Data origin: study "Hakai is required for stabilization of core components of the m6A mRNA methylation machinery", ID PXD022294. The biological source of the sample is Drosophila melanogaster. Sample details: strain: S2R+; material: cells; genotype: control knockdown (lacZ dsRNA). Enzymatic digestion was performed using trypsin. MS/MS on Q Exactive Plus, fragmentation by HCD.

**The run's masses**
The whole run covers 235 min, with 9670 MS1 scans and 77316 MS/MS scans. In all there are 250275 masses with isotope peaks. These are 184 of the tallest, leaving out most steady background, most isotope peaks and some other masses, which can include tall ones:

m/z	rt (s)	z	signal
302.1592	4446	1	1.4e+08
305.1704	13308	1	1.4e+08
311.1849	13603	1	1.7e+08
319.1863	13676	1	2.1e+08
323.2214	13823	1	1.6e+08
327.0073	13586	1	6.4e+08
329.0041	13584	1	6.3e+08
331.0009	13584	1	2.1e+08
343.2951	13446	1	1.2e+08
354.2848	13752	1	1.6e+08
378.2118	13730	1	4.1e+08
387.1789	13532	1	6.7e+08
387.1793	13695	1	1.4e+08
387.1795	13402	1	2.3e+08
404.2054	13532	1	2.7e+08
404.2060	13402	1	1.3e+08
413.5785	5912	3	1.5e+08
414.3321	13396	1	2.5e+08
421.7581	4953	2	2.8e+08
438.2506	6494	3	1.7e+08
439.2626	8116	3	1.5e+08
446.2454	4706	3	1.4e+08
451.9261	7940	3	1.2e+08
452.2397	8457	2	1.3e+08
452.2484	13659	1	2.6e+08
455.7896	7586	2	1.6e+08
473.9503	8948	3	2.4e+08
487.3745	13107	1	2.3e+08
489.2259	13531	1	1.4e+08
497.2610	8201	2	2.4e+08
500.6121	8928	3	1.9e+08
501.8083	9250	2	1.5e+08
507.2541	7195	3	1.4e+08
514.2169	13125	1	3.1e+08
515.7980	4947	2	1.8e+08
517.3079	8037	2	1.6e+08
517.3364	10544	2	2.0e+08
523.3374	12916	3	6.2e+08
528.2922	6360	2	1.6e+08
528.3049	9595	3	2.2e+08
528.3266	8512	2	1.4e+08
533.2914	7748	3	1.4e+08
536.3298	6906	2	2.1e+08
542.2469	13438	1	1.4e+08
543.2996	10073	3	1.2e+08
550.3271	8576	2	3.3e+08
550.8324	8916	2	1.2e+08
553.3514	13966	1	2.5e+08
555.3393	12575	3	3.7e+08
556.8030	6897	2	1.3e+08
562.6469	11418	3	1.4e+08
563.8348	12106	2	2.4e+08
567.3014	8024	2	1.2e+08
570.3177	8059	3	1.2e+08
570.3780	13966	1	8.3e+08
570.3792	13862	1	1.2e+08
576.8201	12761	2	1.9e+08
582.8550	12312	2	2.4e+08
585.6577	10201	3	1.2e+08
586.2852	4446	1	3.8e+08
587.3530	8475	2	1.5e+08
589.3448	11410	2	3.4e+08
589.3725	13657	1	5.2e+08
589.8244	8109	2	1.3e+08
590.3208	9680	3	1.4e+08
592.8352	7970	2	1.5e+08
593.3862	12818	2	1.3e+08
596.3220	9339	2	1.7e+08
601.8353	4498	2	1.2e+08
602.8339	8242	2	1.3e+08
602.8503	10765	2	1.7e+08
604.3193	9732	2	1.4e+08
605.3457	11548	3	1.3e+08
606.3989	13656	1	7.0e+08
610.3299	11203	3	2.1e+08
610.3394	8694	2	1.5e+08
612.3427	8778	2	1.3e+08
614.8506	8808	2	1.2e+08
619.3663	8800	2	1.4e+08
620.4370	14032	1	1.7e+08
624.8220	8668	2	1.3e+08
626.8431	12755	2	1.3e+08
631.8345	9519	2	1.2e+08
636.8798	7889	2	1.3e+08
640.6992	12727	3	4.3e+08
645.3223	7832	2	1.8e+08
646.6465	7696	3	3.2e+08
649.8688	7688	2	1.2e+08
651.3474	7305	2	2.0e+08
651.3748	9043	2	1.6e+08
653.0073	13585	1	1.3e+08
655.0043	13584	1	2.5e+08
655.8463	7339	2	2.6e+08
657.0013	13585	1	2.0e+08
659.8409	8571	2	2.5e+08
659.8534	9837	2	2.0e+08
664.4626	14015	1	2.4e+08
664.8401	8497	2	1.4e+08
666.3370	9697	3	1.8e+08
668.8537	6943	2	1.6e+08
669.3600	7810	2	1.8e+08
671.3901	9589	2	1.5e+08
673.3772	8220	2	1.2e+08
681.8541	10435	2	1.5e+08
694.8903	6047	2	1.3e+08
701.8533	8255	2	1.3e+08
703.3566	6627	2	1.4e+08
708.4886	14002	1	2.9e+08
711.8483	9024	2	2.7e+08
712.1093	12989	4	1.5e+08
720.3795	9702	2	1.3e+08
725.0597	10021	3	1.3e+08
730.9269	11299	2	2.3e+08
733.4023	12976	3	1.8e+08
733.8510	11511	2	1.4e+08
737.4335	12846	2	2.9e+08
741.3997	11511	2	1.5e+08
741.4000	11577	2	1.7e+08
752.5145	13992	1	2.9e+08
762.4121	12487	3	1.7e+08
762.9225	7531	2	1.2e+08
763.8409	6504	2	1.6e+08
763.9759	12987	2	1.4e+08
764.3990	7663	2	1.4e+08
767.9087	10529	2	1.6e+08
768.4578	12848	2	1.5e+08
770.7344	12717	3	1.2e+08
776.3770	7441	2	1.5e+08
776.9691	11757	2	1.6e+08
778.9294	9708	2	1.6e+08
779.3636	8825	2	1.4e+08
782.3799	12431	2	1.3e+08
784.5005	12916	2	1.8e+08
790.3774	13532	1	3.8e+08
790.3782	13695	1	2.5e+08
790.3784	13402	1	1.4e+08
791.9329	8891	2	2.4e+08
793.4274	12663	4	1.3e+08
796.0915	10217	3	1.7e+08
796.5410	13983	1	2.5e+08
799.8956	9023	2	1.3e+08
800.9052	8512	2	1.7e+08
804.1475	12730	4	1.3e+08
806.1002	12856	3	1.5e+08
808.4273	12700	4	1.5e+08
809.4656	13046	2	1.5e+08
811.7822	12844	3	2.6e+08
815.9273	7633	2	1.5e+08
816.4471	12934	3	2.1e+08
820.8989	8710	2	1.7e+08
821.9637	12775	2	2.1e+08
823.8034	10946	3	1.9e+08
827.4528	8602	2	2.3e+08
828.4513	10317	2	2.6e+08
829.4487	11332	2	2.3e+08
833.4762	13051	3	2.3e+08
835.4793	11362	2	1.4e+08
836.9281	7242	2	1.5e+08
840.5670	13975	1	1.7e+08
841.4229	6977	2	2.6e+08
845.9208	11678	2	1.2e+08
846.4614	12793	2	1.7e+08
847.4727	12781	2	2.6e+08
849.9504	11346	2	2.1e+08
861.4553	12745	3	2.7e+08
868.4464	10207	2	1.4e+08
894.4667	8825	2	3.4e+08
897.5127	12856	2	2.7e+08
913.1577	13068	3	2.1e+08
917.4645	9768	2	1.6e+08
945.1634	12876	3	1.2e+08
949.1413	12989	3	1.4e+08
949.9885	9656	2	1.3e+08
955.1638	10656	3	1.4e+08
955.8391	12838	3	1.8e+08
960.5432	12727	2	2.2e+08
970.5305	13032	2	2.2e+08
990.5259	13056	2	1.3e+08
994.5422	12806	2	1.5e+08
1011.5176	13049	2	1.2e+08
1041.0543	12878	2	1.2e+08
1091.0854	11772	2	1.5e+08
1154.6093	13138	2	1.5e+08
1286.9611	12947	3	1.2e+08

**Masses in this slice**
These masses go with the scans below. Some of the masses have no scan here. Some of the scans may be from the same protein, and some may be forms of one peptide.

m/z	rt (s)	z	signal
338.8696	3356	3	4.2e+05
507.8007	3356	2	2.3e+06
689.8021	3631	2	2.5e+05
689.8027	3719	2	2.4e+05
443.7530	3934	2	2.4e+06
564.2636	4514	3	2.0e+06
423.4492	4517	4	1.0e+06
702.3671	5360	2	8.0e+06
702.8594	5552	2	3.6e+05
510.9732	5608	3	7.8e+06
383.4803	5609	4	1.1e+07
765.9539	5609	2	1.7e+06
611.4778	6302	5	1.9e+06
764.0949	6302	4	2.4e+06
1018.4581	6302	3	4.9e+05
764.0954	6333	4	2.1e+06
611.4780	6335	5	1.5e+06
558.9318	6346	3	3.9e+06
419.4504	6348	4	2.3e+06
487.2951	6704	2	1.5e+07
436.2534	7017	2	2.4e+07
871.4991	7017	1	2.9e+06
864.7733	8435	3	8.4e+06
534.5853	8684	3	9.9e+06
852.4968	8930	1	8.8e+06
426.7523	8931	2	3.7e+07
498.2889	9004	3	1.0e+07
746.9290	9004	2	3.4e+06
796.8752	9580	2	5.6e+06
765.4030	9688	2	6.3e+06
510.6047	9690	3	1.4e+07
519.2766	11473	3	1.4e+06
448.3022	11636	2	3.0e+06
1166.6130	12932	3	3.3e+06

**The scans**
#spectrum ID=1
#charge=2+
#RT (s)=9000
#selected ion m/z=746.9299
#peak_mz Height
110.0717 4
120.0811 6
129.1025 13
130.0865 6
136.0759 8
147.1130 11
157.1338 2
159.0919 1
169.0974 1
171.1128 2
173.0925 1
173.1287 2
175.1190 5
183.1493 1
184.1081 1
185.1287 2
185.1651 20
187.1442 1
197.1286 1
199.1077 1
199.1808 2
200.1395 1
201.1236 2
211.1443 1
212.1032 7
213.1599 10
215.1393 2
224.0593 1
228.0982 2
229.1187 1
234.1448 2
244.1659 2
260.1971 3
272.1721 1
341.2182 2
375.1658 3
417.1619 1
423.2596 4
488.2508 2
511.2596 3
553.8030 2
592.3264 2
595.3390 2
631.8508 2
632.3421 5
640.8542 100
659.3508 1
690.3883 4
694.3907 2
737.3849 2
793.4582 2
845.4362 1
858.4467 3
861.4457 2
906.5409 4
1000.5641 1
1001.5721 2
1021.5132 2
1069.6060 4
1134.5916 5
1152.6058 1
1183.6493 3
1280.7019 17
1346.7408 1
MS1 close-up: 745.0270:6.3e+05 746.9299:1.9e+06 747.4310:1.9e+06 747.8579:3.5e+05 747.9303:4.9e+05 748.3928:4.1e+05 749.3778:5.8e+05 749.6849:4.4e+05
Fragment ions:
147.11: y1+
260.20: y2+
423.26: y3+
694.39: y5+
793.46: y6+
906.54: y7+
1069.61: y8+
1183.65: y9+
592.33: y9++
1280.70: y10+
640.85: y10++
690.39: y11++
213.16: b2+
1346.74: b11+
129.10: y1-H2O+
130.09: y1-NH3+
631.85: y10-H2O++
632.34: y10-NH3++
185.17: a2+
184.11: int(PN-CO)
197.13: int(VP)
212.10: int(PN)
375.17: int(PNY)
488.25: int(PNYL)
136.08: immonium Y
First choice: LVPNYLVRDYLK
Assignment confidence: 99%
Protein: TEP1-F (Tep4, M9PDR0)

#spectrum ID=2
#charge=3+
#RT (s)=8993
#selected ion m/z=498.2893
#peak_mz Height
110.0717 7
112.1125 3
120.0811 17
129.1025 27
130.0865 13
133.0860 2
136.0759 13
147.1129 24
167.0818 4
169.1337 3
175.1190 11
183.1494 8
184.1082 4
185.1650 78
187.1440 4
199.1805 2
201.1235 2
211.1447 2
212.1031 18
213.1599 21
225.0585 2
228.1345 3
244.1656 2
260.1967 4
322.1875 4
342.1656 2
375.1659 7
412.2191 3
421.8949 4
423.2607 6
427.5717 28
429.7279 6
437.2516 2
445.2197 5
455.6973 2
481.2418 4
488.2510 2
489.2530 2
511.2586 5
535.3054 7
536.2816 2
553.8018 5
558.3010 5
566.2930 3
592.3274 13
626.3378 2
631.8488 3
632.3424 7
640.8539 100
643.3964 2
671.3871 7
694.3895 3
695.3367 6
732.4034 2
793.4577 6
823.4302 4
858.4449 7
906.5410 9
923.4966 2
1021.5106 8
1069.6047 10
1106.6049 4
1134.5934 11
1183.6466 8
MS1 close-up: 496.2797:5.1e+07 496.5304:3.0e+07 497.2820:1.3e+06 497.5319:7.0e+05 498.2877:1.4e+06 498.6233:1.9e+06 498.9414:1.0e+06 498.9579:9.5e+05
Same neutral mass as scan 1, at another charge and at about the same time. Recurring here: scan 1's y3+, y5+, y6+, y7+, y8+, y9+, y9++ and y10++.
Fragment ions:
147.11: y1+
260.20: y2+
423.26: y3+
694.39: y5+
793.46: y6+
906.54: y7+
1069.60: y8+
535.31: y8++
1183.65: y9+
592.33: y9++
640.85: y10++
427.57: y10+++
213.16: b2+
129.10: y1-H2O+
130.09: y1-NH3+
631.85: y10-H2O++
632.34: y10-NH3++
185.17: a2+
184.11: int(PN-CO)
212.10: int(PN)
375.17: int(PNY)
488.25: int(PNYL)
136.08: immonium Y
First choice: LVPNYLVRDYLK
Assignment confidence: 99%
Protein: TEP1-F (Tep4, M9PDR0)

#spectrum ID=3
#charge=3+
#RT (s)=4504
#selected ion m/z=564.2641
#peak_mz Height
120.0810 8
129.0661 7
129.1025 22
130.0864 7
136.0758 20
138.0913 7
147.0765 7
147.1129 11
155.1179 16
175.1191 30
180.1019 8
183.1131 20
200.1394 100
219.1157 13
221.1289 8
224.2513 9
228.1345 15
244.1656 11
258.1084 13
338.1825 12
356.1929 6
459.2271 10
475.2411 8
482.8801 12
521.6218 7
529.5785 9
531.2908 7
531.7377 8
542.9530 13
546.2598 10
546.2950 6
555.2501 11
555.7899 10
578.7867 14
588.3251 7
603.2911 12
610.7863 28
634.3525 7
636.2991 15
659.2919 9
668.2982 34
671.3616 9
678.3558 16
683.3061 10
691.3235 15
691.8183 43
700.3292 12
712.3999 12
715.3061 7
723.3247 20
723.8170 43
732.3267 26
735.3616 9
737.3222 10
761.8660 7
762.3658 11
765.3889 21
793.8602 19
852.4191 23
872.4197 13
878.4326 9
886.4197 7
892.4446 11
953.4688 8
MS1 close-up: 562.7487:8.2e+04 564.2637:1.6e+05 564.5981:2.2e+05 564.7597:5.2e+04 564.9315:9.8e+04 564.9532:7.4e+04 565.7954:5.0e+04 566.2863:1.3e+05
Fragment ions:
175.12: y1+
338.18: y2+
475.24: y3+
588.33: y4+
735.36: y5+
872.42: y6+
610.79: y9++
668.30: y10++
732.33: y11++
228.13: b2+
356.19: b3+
671.36: y5-CH4SO+
578.79: y9-CH4SO++
636.30: y10-CH4SO++
659.29: y10-H2O++
700.33: y11-CH4SO++
723.32: y11-H2O++
723.82: y11-NH3++
200.14: a2+
136.08: immonium Y
First choice: NLQDGYQHM[Oxidation]LHYR
Assignment confidence: 99%
Protein: TEP1-F (Tep4, M9PDR0)

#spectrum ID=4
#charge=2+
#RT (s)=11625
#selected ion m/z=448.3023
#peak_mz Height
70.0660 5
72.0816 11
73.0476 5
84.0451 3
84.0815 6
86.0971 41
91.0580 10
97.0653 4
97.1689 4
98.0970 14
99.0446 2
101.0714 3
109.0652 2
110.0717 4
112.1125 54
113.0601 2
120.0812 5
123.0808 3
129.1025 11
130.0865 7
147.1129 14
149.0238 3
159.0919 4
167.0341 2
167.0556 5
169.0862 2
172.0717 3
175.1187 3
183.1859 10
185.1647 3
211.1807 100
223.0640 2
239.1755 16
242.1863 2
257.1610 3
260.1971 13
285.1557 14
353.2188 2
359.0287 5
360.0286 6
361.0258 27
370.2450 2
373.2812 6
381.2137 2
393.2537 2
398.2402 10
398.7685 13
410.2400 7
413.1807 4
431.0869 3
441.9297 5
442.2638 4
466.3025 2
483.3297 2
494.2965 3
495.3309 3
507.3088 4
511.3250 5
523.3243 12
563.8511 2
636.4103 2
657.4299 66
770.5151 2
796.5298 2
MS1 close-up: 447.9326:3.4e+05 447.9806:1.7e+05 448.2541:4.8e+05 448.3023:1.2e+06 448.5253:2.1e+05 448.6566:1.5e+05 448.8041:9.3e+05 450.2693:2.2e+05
Fragment ions:
147.11: y1+
260.20: y2+
373.28: y3+
657.43: y6+
770.52: y7+
239.18: b2+
410.24: b4+
523.32: b5+
636.41: b6+
129.10: y1-H2O+
130.09: y1-NH3+
242.19: y2-H2O+
98.10: a1+
211.18: a2+
495.33: a5+
172.07: int(GN)
285.16: int(IGN)
398.24: int(IGNI)
72.08: immonium V
84.08: immonium K-NH3
86.10: immonium L/I
First choice: [Delta:H(2)C(2)]-VIGNILLK
Assignment confidence: 85%
Alternative assignments: something else, probability 15%
Protein: TEP1-F (Tep4, M9PDR0)

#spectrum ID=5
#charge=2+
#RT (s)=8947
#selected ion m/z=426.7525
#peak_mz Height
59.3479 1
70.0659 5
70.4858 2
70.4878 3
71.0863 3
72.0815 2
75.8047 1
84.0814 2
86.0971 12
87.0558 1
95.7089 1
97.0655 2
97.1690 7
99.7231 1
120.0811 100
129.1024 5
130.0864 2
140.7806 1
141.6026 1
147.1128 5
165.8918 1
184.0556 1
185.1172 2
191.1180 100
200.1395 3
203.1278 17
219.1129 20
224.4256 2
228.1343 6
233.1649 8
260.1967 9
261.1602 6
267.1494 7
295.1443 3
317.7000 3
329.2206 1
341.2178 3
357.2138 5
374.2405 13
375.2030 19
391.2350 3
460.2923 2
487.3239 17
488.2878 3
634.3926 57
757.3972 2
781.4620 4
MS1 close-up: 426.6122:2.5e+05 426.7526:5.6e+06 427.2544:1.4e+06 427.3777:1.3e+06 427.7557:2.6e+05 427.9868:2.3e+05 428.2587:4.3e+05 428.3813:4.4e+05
Fragment ions:
147.11: y1+
260.20: y2+
374.24: y3+
487.32: y4+
634.39: y5+
317.70: y5++
781.46: y6+
391.24: y6++
219.11: b2+
129.10: y1-H2O+
130.09: y1-NH3+
357.21: y3-NH3+
191.12: a2+
200.14: int(IN-CO)
228.13: int(IN)
233.16: int(FI-CO)
261.16: int(FI)
267.15: int(FF-CO)
295.14: int(FF)
341.22: int(INL)
375.20: int(FIN)
488.29: int(FINL)
84.08: immonium K-NH3
86.10: immonium L/I
87.06: immonium N
120.08: immonium F
First choice: AFFINLK
Assignment confidence: 99%
Protein: TEP1-F (Tep4, M9PDR0)

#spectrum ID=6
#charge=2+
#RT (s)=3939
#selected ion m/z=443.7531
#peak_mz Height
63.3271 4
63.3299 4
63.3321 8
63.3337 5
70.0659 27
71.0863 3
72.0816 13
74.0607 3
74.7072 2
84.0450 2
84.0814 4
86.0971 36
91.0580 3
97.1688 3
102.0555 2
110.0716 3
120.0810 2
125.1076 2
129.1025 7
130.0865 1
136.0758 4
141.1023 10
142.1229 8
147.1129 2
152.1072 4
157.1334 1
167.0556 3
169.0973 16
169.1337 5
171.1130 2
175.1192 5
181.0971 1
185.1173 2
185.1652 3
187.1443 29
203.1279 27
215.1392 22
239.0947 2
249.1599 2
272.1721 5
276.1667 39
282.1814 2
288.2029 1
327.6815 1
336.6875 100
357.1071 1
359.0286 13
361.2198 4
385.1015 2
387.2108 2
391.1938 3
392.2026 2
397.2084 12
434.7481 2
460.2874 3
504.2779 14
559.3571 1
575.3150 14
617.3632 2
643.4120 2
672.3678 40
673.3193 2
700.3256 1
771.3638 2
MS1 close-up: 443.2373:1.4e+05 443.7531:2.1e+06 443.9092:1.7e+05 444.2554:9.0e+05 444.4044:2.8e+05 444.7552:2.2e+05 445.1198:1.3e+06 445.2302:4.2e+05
Fragment ions:
175.12: y1+
276.17: y2+
391.19: y3+
504.28: y4+
575.32: y5+
672.37: y6+
336.69: y6++
387.21: y7++
215.14: b2+
327.68: y6-H2O++
187.14: a2+
434.75: prec-H2O++
141.10: int(PA-CO)
169.10: int(PA)
282.18: int(PAL)
397.21: int(PALD)
70.07: immonium P
74.06: immonium T
86.10: immonium L/I
First choice: LTPALDTR
Assignment confidence: 99%
Protein: TEP1-F (Tep4, M9PDR0)
Probably co-isolated: LREEDGAVVSVR [z=3] - y3+ 361.22, y4+ 460.29, y5+ 559.36, b6+ 700.33, b7+ 771.36

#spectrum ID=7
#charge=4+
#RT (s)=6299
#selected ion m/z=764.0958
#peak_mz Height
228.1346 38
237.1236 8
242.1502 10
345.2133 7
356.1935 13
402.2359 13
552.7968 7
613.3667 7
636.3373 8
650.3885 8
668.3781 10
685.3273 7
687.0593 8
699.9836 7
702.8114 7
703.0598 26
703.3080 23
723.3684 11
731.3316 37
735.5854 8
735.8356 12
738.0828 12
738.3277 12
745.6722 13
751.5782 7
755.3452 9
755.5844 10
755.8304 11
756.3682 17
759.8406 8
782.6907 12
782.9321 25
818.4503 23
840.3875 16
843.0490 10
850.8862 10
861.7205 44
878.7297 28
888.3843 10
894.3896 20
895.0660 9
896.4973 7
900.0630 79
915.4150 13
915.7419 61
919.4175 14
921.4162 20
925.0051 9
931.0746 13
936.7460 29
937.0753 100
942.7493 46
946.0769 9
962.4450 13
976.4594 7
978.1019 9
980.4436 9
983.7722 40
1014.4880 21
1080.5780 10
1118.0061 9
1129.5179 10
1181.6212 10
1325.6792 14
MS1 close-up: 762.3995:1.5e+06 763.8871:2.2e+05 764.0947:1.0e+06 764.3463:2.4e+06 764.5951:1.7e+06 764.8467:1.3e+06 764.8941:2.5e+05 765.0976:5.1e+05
Fragment ions:
345.21: y3+
402.24: y4+
636.34: y6+
723.37: y7+
1014.49: y10+
1129.52: y11+
850.89: y15++
919.42: y16++
699.98: y18+++
1118.01: y19++
745.67: y19+++
861.72: y22+++
900.06: y23+++
942.75: y24+++
980.44: y25+++
735.59: y25++++
228.13: b2+
356.19: b3+
759.84: prec-NH3++++
735.84: y25++++ iso1
First choice: NLQDGYQHM[Oxidation]LHYRHDDGSFSSFGPTK
Assignment confidence: 99%
Protein: TEP1-F (Tep4, M9PDR0)

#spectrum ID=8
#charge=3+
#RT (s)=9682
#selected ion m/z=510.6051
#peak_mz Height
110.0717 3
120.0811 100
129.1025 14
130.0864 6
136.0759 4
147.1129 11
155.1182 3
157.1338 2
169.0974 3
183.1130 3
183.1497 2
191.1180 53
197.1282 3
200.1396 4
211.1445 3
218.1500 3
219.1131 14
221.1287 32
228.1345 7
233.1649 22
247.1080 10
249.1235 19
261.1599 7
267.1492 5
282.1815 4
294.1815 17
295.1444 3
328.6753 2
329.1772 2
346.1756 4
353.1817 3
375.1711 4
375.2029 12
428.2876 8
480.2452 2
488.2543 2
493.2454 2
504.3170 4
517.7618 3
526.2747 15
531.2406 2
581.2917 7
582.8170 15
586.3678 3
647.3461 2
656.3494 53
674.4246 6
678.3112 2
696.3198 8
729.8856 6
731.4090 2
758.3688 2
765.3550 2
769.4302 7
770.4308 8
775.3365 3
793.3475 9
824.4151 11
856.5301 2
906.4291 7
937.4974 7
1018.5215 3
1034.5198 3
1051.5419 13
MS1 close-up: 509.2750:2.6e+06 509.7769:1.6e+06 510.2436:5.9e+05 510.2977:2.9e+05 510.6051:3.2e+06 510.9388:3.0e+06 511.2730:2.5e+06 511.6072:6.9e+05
Compared with scan 5, the neutral mass is about 677.30 Da heavier. Recurring here: that scan's b2+ and y1+. Shifted by that mass, divided by the ion's charge: that scan's y2+ to 937.50 (y8+ here), y3+ to 1051.54 (y9+ here), y5++ to 656.35 (y11++ here), y6++ to 729.89 (y12++ here).
Fragment ions:
147.11: y1+
294.18: y2+
480.25: y4+
581.29: y5+
696.32: y6+
824.42: y7+
937.50: y8+
1051.54: y9+
526.27: y9++
582.82: y10++
656.35: y11++
729.89: y12++
219.11: b2+
129.10: y1-H2O+
130.09: y1-NH3+
678.31: y6-H2O+
1034.52: y9-NH3+
517.76: y9-NH3++
647.35: y11-H2O++
191.12: a2+
200.14: int(IN-CO)
228.13: int(IN)
233.16: int(FI-CO)
261.16: int(FI)
267.15: int(FF-CO)
295.14: int(FF)
375.20: int(FIN)
120.08: immonium F
First choice: AFFINLKDTGEFK
Assignment confidence: 99%
Protein: TEP1-F (Tep4, M9PDR0)

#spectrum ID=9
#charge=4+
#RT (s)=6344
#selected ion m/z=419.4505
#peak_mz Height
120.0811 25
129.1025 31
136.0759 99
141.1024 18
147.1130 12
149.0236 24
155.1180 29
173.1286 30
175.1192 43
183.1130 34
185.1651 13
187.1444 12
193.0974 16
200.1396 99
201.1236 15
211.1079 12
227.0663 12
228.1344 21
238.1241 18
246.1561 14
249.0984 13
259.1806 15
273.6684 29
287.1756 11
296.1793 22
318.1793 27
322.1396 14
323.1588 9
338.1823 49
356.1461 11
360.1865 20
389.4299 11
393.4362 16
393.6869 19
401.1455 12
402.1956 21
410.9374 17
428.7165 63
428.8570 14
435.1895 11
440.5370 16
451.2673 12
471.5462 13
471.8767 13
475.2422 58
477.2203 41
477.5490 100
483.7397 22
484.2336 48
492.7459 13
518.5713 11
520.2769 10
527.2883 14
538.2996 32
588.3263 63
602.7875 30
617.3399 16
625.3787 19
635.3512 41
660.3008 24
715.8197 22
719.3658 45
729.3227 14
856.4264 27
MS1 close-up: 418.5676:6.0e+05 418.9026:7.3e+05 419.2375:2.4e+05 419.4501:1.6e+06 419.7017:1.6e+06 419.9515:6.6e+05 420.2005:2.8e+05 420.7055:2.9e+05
Relative to scan 3, the neutral mass is about 16.00 Da lighter. Recurring here: scan 3's b2+, y1+, y2+, y3+ and y4+. Moved by the same mass, divided by the ion's charge: that scan's y5+ to 719.37, y6+ to 856.43, y9++ to 602.79, y10++ to 660.30.
Fragment ions:
175.12: y1+
338.18: y2+
475.24: y3+
238.12: y3++
588.33: y4+
719.37: y5+
360.19: y5++
856.43: y6+
428.72: y6++
492.75: y7++
602.79: y9++
402.20: y9+++
660.30: y10++
440.54: y10+++
228.13: b2+
484.23: y7-NH3++
715.82: y11-NH3++
211.11: b2-NH3+
200.14: a2+
136.08: immonium Y
First choice: NLQDGYQHMLHYR
Assignment confidence: 99%
Protein: TEP1-F (Tep4, M9PDR0)

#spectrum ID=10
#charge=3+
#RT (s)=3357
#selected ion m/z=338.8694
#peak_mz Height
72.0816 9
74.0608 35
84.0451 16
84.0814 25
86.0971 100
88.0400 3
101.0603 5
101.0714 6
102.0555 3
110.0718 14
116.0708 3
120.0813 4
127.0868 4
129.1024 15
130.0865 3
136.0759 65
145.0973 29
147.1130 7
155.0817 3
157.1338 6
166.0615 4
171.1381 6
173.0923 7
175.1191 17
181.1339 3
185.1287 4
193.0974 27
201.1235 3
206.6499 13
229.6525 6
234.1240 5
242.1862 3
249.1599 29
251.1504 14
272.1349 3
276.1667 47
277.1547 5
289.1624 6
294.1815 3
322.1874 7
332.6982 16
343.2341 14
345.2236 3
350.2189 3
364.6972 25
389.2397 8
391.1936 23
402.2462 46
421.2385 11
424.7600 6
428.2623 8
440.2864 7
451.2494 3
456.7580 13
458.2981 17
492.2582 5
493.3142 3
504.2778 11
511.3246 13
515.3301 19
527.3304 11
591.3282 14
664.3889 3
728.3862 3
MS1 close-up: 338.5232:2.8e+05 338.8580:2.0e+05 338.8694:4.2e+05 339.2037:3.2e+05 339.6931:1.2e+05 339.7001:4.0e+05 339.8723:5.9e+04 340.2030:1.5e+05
Relative to scan 6, this peptide measures about 128.09 Da heavier. The peaks in common include that scan's y1+, y2+, y3+ and y4+. Shifted by that mass: that scan's b2+ to 343.23 (b3+ here).
Fragment ions:
175.12: y1+
276.17: y2+
391.19: y3+
504.28: y4+
242.19: b2+
343.23: b3+
440.29: b4+
511.32: b5+
493.31: b5-H2O+
74.06: immonium T
84.08: immonium K-NH3
86.10: immonium L/I
88.04: immonium D
First choice: KLTPALDTR
Assignment confidence: 99%
Protein: TEP1-F (Tep4, M9PDR0)
Probably co-isolated: TALHVM[Oxidation]VAR [z=3] - b2+ 173.09, y3+ 345.22, y4+ 492.26, y5+ 591.33, y6+ 728.39

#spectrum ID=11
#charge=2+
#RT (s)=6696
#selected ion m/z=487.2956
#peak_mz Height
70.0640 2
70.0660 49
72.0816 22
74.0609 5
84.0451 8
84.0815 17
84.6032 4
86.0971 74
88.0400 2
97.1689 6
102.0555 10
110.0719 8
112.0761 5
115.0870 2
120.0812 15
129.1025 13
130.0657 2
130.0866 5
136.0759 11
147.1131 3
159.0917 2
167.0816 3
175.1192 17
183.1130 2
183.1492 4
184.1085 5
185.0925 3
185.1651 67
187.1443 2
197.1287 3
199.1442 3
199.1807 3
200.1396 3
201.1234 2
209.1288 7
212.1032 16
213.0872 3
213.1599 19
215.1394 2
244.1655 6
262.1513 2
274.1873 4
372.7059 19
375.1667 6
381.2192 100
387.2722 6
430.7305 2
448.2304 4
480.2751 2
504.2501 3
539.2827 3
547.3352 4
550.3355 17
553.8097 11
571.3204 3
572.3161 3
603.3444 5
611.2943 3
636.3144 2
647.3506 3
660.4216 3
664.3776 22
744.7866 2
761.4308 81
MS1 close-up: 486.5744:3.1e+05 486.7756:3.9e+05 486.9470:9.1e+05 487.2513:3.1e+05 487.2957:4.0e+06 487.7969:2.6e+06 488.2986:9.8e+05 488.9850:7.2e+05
Relative to scan 1, the neutral mass is about 519.27 Da lighter. Shared peaks include that scan's b2+. Moved by the same mass: that scan's y5+ to 175.12 (y1+ here), y6+ to 274.19 (y2+ here), y7+ to 387.27 (y3+ here), y8+ to 550.34 (y4+ here), y9+ to 664.38 (y5+ here).
Fragment ions:
175.12: y1+
274.19: y2+
387.27: y3+
550.34: y4+
664.38: y5+
761.43: y6+
381.22: y6++
213.16: b2+
647.35: y5-NH3+
372.71: y6-NH3++
185.17: a2+
184.11: int(PN-CO)
197.13: int(VP)
212.10: int(PN)
375.17: int(PNY)
70.07: immonium P
72.08: immonium V
86.10: immonium L/I
136.08: immonium Y
First choice: LVPNYLVR
Assignment confidence: 99%
Protein: TEP1-F (Tep4, M9PDR0)

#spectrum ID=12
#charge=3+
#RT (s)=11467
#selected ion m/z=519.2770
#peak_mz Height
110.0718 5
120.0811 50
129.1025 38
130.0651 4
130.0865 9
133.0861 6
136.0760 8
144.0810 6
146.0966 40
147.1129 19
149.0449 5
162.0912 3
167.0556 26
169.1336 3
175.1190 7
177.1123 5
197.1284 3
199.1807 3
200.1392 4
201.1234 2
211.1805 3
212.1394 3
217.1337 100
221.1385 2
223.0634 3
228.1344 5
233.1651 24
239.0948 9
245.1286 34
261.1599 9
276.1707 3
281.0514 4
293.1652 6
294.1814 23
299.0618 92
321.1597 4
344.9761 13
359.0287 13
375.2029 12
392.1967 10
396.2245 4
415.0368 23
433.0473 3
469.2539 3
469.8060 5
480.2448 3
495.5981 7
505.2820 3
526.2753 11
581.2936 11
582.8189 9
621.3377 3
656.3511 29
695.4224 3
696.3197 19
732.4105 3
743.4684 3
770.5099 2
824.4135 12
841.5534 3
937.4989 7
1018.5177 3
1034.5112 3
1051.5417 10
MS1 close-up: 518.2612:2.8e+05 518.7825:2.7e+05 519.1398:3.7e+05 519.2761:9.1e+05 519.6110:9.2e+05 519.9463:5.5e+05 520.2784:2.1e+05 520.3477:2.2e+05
Against scan 8, the neutral mass is about 26.02 Da heavier. The peaks in common include that scan's y5+, y6+, y7+, y8+, y9+, y9++, y10++ and y11++. Shifted by that mass: that scan's b2+ to 245.13.
Fragment ions:
147.11: y1+
294.18: y2+
480.24: y4+
581.29: y5+
696.32: y6+
824.41: y7+
937.50: y8+
469.25: y8++
1051.54: y9+
526.28: y9++
582.82: y10++
656.35: y11++
245.13: b2+
392.20: b3+
505.28: b4+
732.41: b6+
129.10: y1-H2O+
130.09: y1-NH3+
276.17: y2-H2O+
1034.51: y9-NH3+
217.13: a2+
200.14: int(IN-CO)
228.13: int(IN)
233.17: int(FI-CO)
261.16: int(FI)
375.20: int(FIN)
120.08: immonium F
First choice: [Delta:H(2)C(2)]-AFFINLKDTGEFK
Assignment confidence: 85%
Alternative assignments: something else, probability 15%
Protein: TEP1-F (Tep4, M9PDR0)

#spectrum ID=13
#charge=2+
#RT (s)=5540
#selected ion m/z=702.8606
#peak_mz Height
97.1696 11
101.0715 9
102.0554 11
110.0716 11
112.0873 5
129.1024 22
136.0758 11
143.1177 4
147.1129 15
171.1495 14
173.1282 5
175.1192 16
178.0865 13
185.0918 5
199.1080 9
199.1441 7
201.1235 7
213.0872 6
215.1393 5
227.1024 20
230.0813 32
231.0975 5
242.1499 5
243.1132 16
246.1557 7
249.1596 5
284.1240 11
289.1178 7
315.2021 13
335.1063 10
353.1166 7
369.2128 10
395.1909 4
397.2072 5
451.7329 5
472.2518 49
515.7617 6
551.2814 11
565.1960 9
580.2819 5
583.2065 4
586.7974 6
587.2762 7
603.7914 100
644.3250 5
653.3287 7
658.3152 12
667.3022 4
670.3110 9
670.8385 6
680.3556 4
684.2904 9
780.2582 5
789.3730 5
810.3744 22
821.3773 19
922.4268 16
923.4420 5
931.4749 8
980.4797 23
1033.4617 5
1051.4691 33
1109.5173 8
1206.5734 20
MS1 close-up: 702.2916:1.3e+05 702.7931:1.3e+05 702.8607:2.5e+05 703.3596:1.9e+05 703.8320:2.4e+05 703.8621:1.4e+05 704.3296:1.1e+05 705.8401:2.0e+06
Fragment ions:
175.12: y1+
580.28: y4+
810.37: y6+
980.48: y8+
1109.52: y9+
1206.57: y10+
603.79: y10++
653.33: y11++
199.14: b2+
644.33: y11-H2O++
171.15: a2+
284.12: int(PEG)
397.21: int(PEGI)
101.07: immonium Q
102.06: immonium E
112.09: immonium R-NH3
136.08: immonium Y
First choice: VVPEGITQ[Deamidated]YQNR
Assignment confidence: 85%
Alternative assignments: VVPEGITQYQN[Deamidated]R, probability 10%
Protein: TEP1-F (Tep4, M9PDR0)

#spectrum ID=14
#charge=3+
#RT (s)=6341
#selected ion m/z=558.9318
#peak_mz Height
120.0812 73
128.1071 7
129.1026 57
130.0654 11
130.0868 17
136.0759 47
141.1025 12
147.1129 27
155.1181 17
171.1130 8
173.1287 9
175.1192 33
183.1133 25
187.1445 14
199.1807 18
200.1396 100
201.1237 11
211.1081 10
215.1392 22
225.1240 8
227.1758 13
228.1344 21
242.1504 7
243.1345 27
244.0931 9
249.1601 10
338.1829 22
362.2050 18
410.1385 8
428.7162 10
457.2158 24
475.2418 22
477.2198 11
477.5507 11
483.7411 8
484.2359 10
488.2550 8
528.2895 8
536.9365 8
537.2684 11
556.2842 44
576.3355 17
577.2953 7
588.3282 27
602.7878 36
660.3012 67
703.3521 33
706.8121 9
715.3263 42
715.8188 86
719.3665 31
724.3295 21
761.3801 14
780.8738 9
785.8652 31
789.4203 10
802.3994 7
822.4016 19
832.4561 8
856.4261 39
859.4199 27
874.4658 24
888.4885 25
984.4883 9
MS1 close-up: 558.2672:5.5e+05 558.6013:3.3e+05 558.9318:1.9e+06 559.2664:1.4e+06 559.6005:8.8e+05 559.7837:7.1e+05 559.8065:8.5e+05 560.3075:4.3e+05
The same neutral mass as scan 9, in a different charge state and at about the same time. The peaks in common include that scan's y2+, y3+, y4+, y5+, y6+, y6++, y9++ and y10++.
Fragment ions:
175.12: y1+
338.18: y2+
475.24: y3+
588.33: y4+
719.37: y5+
856.43: y6+
428.72: y6++
984.49: y7+
602.79: y9++
660.30: y10++
724.33: y11++
780.87: y12++
228.13: b2+
484.24: y7-NH3++
715.33: y11-H2O++
715.82: y11-NH3++
211.11: b2-NH3+
200.14: a2+
242.15: int(LQ)
244.09: int(QD)
136.08: immonium Y
First choice: NLQDGYQHMLHYR
Assignment confidence: 99%
Protein: TEP1-F (Tep4, M9PDR0)

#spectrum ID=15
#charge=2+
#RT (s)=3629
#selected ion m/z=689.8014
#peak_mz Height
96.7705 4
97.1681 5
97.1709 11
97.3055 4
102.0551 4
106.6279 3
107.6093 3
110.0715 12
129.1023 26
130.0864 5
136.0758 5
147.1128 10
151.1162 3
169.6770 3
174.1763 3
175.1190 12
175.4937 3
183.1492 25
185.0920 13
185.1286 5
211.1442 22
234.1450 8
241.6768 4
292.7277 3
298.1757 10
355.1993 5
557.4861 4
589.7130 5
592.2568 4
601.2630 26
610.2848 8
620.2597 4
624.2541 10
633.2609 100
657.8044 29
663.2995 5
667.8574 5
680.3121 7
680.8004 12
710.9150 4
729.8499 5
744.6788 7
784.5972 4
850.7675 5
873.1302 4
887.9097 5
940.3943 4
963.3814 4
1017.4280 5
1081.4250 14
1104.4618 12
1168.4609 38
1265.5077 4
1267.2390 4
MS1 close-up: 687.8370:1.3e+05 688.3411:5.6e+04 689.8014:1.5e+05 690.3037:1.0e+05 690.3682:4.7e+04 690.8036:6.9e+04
Fragment ions:
147.11: y1+
234.15: y2+
610.28: y5+
1081.43: y9+
1168.46: y10+
1265.51: y11+
633.26: y11++
211.14: b2+
298.18: b3+
355.20: b4+
129.10: y1-H2O+
130.09: y1-NH3+
1017.43: y9-CH4SO+
1104.46: y10-CH4SO+
601.26: y11-CH4SO++
624.25: y11-H2O++
183.15: a2+
657.80: prec-CH4SO++
680.80: prec-H2O++
185.09: int(PS)
102.06: immonium E
First choice: LPSGC[Nethylmaleimide]GEQTM[Oxidation]SK
Assignment confidence: 99%
Protein: TEP1-F (Tep4, M9PDR0)

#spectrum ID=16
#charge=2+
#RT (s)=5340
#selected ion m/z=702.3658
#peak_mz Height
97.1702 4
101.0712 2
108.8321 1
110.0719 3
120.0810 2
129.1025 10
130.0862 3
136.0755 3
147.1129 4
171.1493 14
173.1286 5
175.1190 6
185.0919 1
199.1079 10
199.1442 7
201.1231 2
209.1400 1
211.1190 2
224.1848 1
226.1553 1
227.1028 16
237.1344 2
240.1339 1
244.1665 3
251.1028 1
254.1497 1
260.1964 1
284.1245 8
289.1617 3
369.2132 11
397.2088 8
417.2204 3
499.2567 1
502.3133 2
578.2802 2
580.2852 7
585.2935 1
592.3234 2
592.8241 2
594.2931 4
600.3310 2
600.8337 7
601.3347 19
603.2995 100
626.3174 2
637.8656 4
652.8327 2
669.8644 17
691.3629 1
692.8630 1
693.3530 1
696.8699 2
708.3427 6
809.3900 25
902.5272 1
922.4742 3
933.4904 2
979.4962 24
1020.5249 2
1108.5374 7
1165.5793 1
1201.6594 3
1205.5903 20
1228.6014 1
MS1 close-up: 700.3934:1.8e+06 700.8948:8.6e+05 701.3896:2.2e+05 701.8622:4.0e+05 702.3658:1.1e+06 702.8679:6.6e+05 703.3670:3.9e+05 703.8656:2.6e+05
Compared with scan 13, this peptide measures about 0.99 Da lighter. Shared peaks include scan 13's b2+, y1+ and y4+. Shifted by that mass, divided by the ion's charge: that scan's y6+ to 809.39, y8+ to 979.50, y9+ to 1108.54, y10+ to 1205.59, y10++ to 603.30.
Fragment ions:
175.12: y1+
289.16: y2+
417.22: y3+
580.29: y4+
708.34: y5+
809.39: y6+
922.47: y7+
979.50: y8+
1108.54: y9+
1205.59: y10+
603.30: y10++
652.83: y11++
199.14: b2+
594.29: y10-H2O++
171.15: a2+
199.11: int(PE-CO)
227.10: int(PE)
284.12: int(PEG)
397.21: int(PEGI)
626.32: int(PEGITQ)
101.07: immonium Q
136.08: immonium Y
First choice: VVPEGITQYQNR
Assignment confidence: 99%
Protein: TEP1-F (Tep4, M9PDR0)

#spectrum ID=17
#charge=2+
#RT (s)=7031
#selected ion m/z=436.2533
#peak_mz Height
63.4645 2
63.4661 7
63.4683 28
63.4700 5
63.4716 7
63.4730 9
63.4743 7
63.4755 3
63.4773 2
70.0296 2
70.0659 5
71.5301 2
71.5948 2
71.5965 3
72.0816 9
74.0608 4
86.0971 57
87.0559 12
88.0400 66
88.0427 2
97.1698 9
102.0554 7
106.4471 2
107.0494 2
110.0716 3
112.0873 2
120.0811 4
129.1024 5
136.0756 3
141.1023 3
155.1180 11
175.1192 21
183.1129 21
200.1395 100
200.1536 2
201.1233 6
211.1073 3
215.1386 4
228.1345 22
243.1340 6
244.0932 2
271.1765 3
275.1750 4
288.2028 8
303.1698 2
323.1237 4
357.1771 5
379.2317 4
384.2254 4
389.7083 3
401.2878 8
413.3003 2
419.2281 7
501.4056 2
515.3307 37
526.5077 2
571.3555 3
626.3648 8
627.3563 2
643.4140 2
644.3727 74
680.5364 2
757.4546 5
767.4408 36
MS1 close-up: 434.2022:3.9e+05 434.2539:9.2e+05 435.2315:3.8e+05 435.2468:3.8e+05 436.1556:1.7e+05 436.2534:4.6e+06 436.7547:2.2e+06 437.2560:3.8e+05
Fragment ions:
175.12: y1+
288.20: y2+
401.29: y3+
515.33: y4+
644.37: y5+
757.45: y6+
379.23: y6++
228.13: b2+
357.18: b3+
271.18: y2-NH3+
626.36: y5-H2O+
211.11: b2-NH3+
87.06: a1+
200.14: a2+
215.14: int(LE-CO)
243.13: int(LE)
244.09: int(EN)
86.10: immonium L/I
102.06: immonium E
112.09: immonium R-NH3
First choice: NLENLLR
Assignment confidence: 99%
Protein: TEP1-F (Tep4, M9PDR0)

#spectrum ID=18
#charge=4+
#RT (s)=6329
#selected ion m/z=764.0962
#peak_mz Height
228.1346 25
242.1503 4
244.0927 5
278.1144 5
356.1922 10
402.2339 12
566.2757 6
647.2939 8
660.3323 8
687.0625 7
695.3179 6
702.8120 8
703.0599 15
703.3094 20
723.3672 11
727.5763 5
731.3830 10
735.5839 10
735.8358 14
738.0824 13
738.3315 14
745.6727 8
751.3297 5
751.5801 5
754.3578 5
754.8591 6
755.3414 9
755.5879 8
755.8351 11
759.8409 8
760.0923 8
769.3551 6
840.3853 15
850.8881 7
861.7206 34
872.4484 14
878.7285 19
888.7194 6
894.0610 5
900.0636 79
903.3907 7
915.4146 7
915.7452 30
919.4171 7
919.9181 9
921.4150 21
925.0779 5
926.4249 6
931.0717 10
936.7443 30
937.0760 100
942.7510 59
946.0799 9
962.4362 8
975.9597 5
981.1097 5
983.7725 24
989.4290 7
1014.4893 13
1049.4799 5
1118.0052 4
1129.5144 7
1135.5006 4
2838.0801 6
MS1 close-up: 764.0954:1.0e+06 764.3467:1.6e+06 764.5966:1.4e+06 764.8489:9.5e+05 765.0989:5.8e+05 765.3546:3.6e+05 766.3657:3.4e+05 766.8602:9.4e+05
The same precursor as scan 7 and at about the same time. Recurring here: that scan's y15++, y16++, y19++, y19+++, y22+++, y23+++, y24+++ and y25++++.
Fragment ions:
402.23: y4+
723.37: y7+
1014.49: y10+
1129.51: y11+
769.36: y14++
850.89: y15++
919.42: y16++
975.96: y17++
1049.48: y18++
1118.01: y19++
745.67: y19+++
861.72: y22+++
900.06: y23+++
942.75: y24+++
735.58: y25++++
228.13: b2+
356.19: b3+
759.84: prec-NH3++++
735.84: y25++++ iso1
760.09: prec-NH3++++ iso1
919.92: y16++ iso1
First choice: NLQDGYQHM[Oxidation]LHYRHDDGSFSSFGPTK
Assignment confidence: 99%
Protein: TEP1-F (Tep4, M9PDR0)

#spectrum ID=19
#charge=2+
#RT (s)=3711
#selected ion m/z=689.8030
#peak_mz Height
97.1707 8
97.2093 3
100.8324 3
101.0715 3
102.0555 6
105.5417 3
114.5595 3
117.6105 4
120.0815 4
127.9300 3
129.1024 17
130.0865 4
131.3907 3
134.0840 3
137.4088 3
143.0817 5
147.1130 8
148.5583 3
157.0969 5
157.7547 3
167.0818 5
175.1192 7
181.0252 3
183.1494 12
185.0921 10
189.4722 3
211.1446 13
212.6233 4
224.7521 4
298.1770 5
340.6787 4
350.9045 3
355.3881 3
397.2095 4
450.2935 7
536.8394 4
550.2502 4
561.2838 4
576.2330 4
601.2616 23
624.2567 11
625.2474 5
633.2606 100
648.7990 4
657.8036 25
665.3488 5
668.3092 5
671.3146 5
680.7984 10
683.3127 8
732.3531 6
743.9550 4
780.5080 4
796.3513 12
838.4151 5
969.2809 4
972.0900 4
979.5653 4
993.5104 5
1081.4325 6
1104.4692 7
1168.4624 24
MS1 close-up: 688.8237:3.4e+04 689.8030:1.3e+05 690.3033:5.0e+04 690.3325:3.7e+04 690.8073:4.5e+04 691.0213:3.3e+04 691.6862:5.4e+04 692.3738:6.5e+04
Same precursor as scan 15. Recurring here: that scan's b2+, b3+, y1+, y9+, y10+ and y11++.
Fragment ions:
147.11: y1+
796.35: y7+
1081.43: y9+
1168.46: y10+
633.26: y11++
211.14: b2+
298.18: b3+
129.10: y1-H2O+
130.09: y1-NH3+
732.35: y7-CH4SO+
1104.47: y10-CH4SO+
601.26: y11-CH4SO++
624.26: y11-H2O++
183.15: a2+
657.80: prec-CH4SO++
680.80: prec-H2O++
157.10: int(PS-CO)
167.08: int(PS-H2O)
185.09: int(PS)
101.07: immonium Q
102.06: immonium E
First choice: LPSGC[Nethylmaleimide]GEQTM[Oxidation]SK
Assignment confidence: 90%
Protein: TEP1-F (Tep4, M9PDR0)

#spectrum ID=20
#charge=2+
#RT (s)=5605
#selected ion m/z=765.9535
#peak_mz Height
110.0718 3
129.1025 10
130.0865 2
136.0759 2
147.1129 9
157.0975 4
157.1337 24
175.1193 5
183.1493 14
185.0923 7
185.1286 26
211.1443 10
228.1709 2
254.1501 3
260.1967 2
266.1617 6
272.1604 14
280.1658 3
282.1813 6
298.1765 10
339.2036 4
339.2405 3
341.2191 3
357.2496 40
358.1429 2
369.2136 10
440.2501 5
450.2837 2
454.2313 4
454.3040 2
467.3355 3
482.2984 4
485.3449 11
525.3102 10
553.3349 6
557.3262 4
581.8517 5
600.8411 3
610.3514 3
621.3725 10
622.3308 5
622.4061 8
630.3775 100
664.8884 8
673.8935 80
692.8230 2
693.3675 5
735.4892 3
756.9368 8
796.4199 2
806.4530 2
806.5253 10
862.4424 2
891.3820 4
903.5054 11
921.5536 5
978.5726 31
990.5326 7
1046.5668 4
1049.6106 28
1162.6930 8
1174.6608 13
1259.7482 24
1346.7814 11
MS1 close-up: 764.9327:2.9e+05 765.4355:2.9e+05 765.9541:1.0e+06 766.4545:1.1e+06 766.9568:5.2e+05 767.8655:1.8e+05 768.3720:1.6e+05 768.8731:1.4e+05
Fragment ions:
147.11: y1+
260.20: y2+
357.25: y3+
485.34: y4+
622.41: y5+
735.49: y6+
806.53: y7+
921.55: y8+
978.57: y9+
1049.61: y10+
525.31: y10++
1162.69: y11+
581.85: y11++
1259.75: y12+
630.38: y12++
1346.78: y13+
673.89: y13++
185.13: b2+
272.16: b3+
369.21: b4+
482.30: b5+
553.33: b6+
610.35: b7+
796.42: b9+
1046.57: b11+
1174.66: b12+
129.10: y1-H2O+
130.09: y1-NH3+
339.24: y3-H2O+
467.34: y4-H2O+
621.37: y12-H2O++
664.89: y13-H2O++
254.15: b3-H2O+
157.13: a2+
341.22: a4+
454.30: a5+
157.10: int(SP-CO)
183.15: int(PL-CO)
185.09: int(SP)
211.14: int(PL)
266.16: int(HK)
280.17: int(ISP-H2O)
282.18: int(PLA)
298.18: int(ISP)
339.20: int(PLAG)
450.28: int(AIHK)
454.23: int(PLAGD)
110.07: immonium H
First choice: AISPLAGDAIHKPLK
Assignment confidence: 99%
Protein: TEP1-F (Tep4, M9PDR0)

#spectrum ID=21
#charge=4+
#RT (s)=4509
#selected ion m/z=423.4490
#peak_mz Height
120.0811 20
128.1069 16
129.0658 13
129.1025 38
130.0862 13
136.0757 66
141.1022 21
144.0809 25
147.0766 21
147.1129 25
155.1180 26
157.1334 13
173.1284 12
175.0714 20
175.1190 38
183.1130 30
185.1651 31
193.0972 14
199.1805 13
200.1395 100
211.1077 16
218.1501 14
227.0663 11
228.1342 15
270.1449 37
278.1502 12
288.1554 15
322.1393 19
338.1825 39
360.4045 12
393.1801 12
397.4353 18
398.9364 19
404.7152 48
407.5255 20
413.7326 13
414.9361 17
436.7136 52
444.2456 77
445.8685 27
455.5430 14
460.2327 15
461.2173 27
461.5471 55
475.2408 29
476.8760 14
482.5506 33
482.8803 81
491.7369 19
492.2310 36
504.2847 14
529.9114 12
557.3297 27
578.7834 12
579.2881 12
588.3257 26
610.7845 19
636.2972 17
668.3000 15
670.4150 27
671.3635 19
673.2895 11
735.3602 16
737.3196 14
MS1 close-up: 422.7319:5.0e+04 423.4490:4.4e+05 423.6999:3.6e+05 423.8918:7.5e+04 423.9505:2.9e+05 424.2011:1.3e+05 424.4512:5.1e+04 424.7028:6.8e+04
The same neutral mass as scan 3, in a different charge state and at about the same time. The peaks in common include that scan's b2+, y1+, y2+, y3+, y4+, y5+, y9++ and y10++.
Fragment ions:
175.12: y1+
338.18: y2+
475.24: y3+
588.33: y4+
735.36: y5+
436.71: y6++
610.78: y9++
407.53: y9+++
668.30: y10++
445.87: y10+++
228.13: b2+
671.36: y5-CH4SO+
404.72: y6-CH4SO++
492.23: y7-NH3++
578.78: y9-CH4SO++
636.30: y10-CH4SO++
211.11: b2-NH3+
673.29: b6-H2O+
200.14: a2+
136.08: immonium Y
579.29: y9-CH4SO++ iso1
First choice: NLQDGYQHM[Oxidation]LHYR
Assignment confidence: 99%
Protein: TEP1-F (Tep4, M9PDR0)

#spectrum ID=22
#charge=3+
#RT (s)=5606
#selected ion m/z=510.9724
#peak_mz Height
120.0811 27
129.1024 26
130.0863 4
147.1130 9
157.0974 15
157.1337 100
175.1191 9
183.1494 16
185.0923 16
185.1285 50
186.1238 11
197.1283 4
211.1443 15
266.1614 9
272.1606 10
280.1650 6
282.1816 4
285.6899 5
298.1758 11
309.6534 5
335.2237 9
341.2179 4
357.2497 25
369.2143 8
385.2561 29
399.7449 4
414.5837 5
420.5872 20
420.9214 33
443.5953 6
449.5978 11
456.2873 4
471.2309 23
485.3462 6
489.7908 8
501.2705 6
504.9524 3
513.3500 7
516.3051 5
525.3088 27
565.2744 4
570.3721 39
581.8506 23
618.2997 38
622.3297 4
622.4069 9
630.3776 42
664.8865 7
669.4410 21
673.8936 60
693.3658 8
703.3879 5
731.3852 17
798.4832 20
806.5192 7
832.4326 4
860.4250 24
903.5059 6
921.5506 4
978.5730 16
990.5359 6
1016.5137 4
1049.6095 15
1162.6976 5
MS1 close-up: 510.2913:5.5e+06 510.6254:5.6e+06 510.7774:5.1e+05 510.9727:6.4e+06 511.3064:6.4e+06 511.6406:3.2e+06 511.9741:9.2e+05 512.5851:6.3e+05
Same neutral mass as scan 20, in a different charge state and at about the same time. The peaks in common include that scan's y8+, y9+, y10+, y10++, y11+, y11++, y12++ and y13++.
Fragment ions:
147.11: y1+
357.25: y3+
485.35: y4+
622.41: y5+
806.52: y7+
921.55: y8+
978.57: y9+
489.79: y9++
1049.61: y10+
525.31: y10++
1162.70: y11+
581.85: y11++
630.38: y12++
420.59: y12+++
673.89: y13++
449.60: y13+++
185.13: b2+
272.16: b3+
369.21: b4+
129.10: y1-H2O+
130.09: y1-NH3+
516.31: y10-H2O++
664.89: y13-H2O++
157.13: a2+
341.22: a4+
157.10: int(SP-CO)
183.15: int(PL-CO)
185.09: int(SP)
211.14: int(PL)
266.16: int(HK)
280.17: int(ISP-H2O)
282.18: int(PLA)
298.18: int(ISP)
First choice: AISPLAGDAIHKPLK
Assignment confidence: 99%
Protein: TEP1-F (Tep4, M9PDR0)
Probably co-isolated: RANEFIEVGKPLR [z=3] - y1+ 175.12, y3+ 385.26, b4+ 471.23, y4+ 513.35, y5+ 570.37, b5+ 618.30, y6+ 669.44, b6+ 731.39, y7+ 798.48, b7+ 860.43, b9+ 1016.51

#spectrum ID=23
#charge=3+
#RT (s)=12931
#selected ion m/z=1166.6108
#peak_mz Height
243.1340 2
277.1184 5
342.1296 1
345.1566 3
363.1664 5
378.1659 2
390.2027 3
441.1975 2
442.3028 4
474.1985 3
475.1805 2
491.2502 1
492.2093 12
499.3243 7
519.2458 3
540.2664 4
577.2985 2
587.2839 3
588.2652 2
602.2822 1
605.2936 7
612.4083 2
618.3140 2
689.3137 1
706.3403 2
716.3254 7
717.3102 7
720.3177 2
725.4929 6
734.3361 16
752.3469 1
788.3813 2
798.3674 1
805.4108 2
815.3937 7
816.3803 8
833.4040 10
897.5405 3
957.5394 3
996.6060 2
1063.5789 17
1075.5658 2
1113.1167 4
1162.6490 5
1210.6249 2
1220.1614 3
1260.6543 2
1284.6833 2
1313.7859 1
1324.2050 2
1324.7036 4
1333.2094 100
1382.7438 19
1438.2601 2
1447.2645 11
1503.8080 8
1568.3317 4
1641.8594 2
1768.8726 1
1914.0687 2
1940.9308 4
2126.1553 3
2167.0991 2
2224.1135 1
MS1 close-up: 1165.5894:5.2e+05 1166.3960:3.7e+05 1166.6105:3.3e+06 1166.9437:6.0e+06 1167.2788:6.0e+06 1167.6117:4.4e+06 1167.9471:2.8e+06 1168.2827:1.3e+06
Fragment ions:
442.30: y4+
499.32: y5+
612.41: y6+
725.49: y7+
897.54: y9+
996.61: y10+
1313.79: y13+
1914.07: y18+
957.54: y18++
2126.16: y20+
1063.58: y20++
1113.12: y21++
1162.65: y22++
1220.16: y23++
1284.68: y24++
1333.21: y25++
1382.74: y26++
1447.26: y27++
1503.81: y28++
1568.33: y29++
1641.86: y30++
363.17: b3+
492.21: b4+
605.29: b5+
734.34: b6+
833.40: b7+
1324.21: y25-H2O++
1324.70: y25-NH3++
1438.26: y27-H2O++
345.16: b3-H2O+
474.20: b4-H2O+
475.18: b4-NH3+
587.28: b5-H2O+
588.27: b5-NH3+
716.33: b6-H2O+
717.31: b6-NH3+
815.39: b7-H2O+
816.38: b7-NH3+
577.30: a5+
706.34: a6+
805.41: a7+
243.13: int(EL)
277.12: int(FE)
342.13: int(PED)
378.17: int(TFE)
390.20: int(FEL)
441.20: int(VPED)
491.25: int(TFEL)
519.25: int(FELE)
540.27: int(PEDVV)
First choice: NTFELEVPEDVVPDSERVEFGLVGDLLGPVVK
Assignment confidence: 99%
Protein: TEP1-F (Tep4, M9PDR0)

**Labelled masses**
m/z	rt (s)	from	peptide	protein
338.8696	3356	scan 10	KLTPALDTR	Tep4
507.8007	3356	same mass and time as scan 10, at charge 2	KLTPALDTR	Tep4
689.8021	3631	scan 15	LPSGC[Nethylmaleimide]GEQTM[Oxidation]SK	Tep4
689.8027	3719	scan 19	LPSGC[Nethylmaleimide]GEQTM[Oxidation]SK	Tep4
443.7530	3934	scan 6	LTPALDTR	Tep4
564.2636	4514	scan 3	NLQDGYQHM[Oxidation]LHYR	Tep4
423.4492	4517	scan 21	NLQDGYQHM[Oxidation]LHYR	Tep4
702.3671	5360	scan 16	VVPEGITQYQNR	Tep4
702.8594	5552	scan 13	VVPEGITQ[Deamidated]YQNR (site uncertain)	Tep4
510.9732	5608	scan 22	AISPLAGDAIHKPLK	Tep4
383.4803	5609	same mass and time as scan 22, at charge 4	AISPLAGDAIHKPLK	Tep4
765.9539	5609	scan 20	AISPLAGDAIHKPLK	Tep4
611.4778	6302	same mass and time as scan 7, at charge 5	NLQDGYQHM[Oxidation]LHYRHDDGSFSSFGPTK	Tep4
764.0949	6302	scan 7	NLQDGYQHM[Oxidation]LHYRHDDGSFSSFGPTK	Tep4
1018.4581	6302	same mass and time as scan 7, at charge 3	NLQDGYQHM[Oxidation]LHYRHDDGSFSSFGPTK	Tep4
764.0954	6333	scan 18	NLQDGYQHM[Oxidation]LHYRHDDGSFSSFGPTK	Tep4
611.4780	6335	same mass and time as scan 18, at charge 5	NLQDGYQHM[Oxidation]LHYRHDDGSFSSFGPTK	Tep4
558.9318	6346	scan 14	NLQDGYQHMLHYR	Tep4
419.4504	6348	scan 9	NLQDGYQHMLHYR	Tep4
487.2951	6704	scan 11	LVPNYLVR	Tep4
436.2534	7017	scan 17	NLENLLR	Tep4
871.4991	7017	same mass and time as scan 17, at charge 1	NLENLLR	Tep4
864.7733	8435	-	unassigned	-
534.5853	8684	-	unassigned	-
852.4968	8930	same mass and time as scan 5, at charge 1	AFFINLK	Tep4
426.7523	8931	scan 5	AFFINLK	Tep4
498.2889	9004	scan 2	LVPNYLVRDYLK	Tep4
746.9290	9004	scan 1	LVPNYLVRDYLK	Tep4
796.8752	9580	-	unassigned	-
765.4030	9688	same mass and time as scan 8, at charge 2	AFFINLKDTGEFK	Tep4
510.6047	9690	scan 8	AFFINLKDTGEFK	Tep4
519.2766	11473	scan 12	[Delta:H(2)C(2)]-AFFINLKDTGEFK	Tep4
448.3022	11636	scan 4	[Delta:H(2)C(2)]-VIGNILLK	Tep4
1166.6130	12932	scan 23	NTFELEVPEDVVPDSERVEFGLVGDLLGPVVK	Tep4

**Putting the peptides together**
- Scans 1, 2, 3, 4, 5, 6, 7, 8, 9, 10, 11, 12, 13, 14, 15, 16, 17, 18, 19, 20, 21, 22 and 23: 14 peptides of TEP1-F (Tep4, M9PDR0). These scans cover residues 903-910, 913-1015, 1019-1027 and 1031-1056 of its 1498 residues.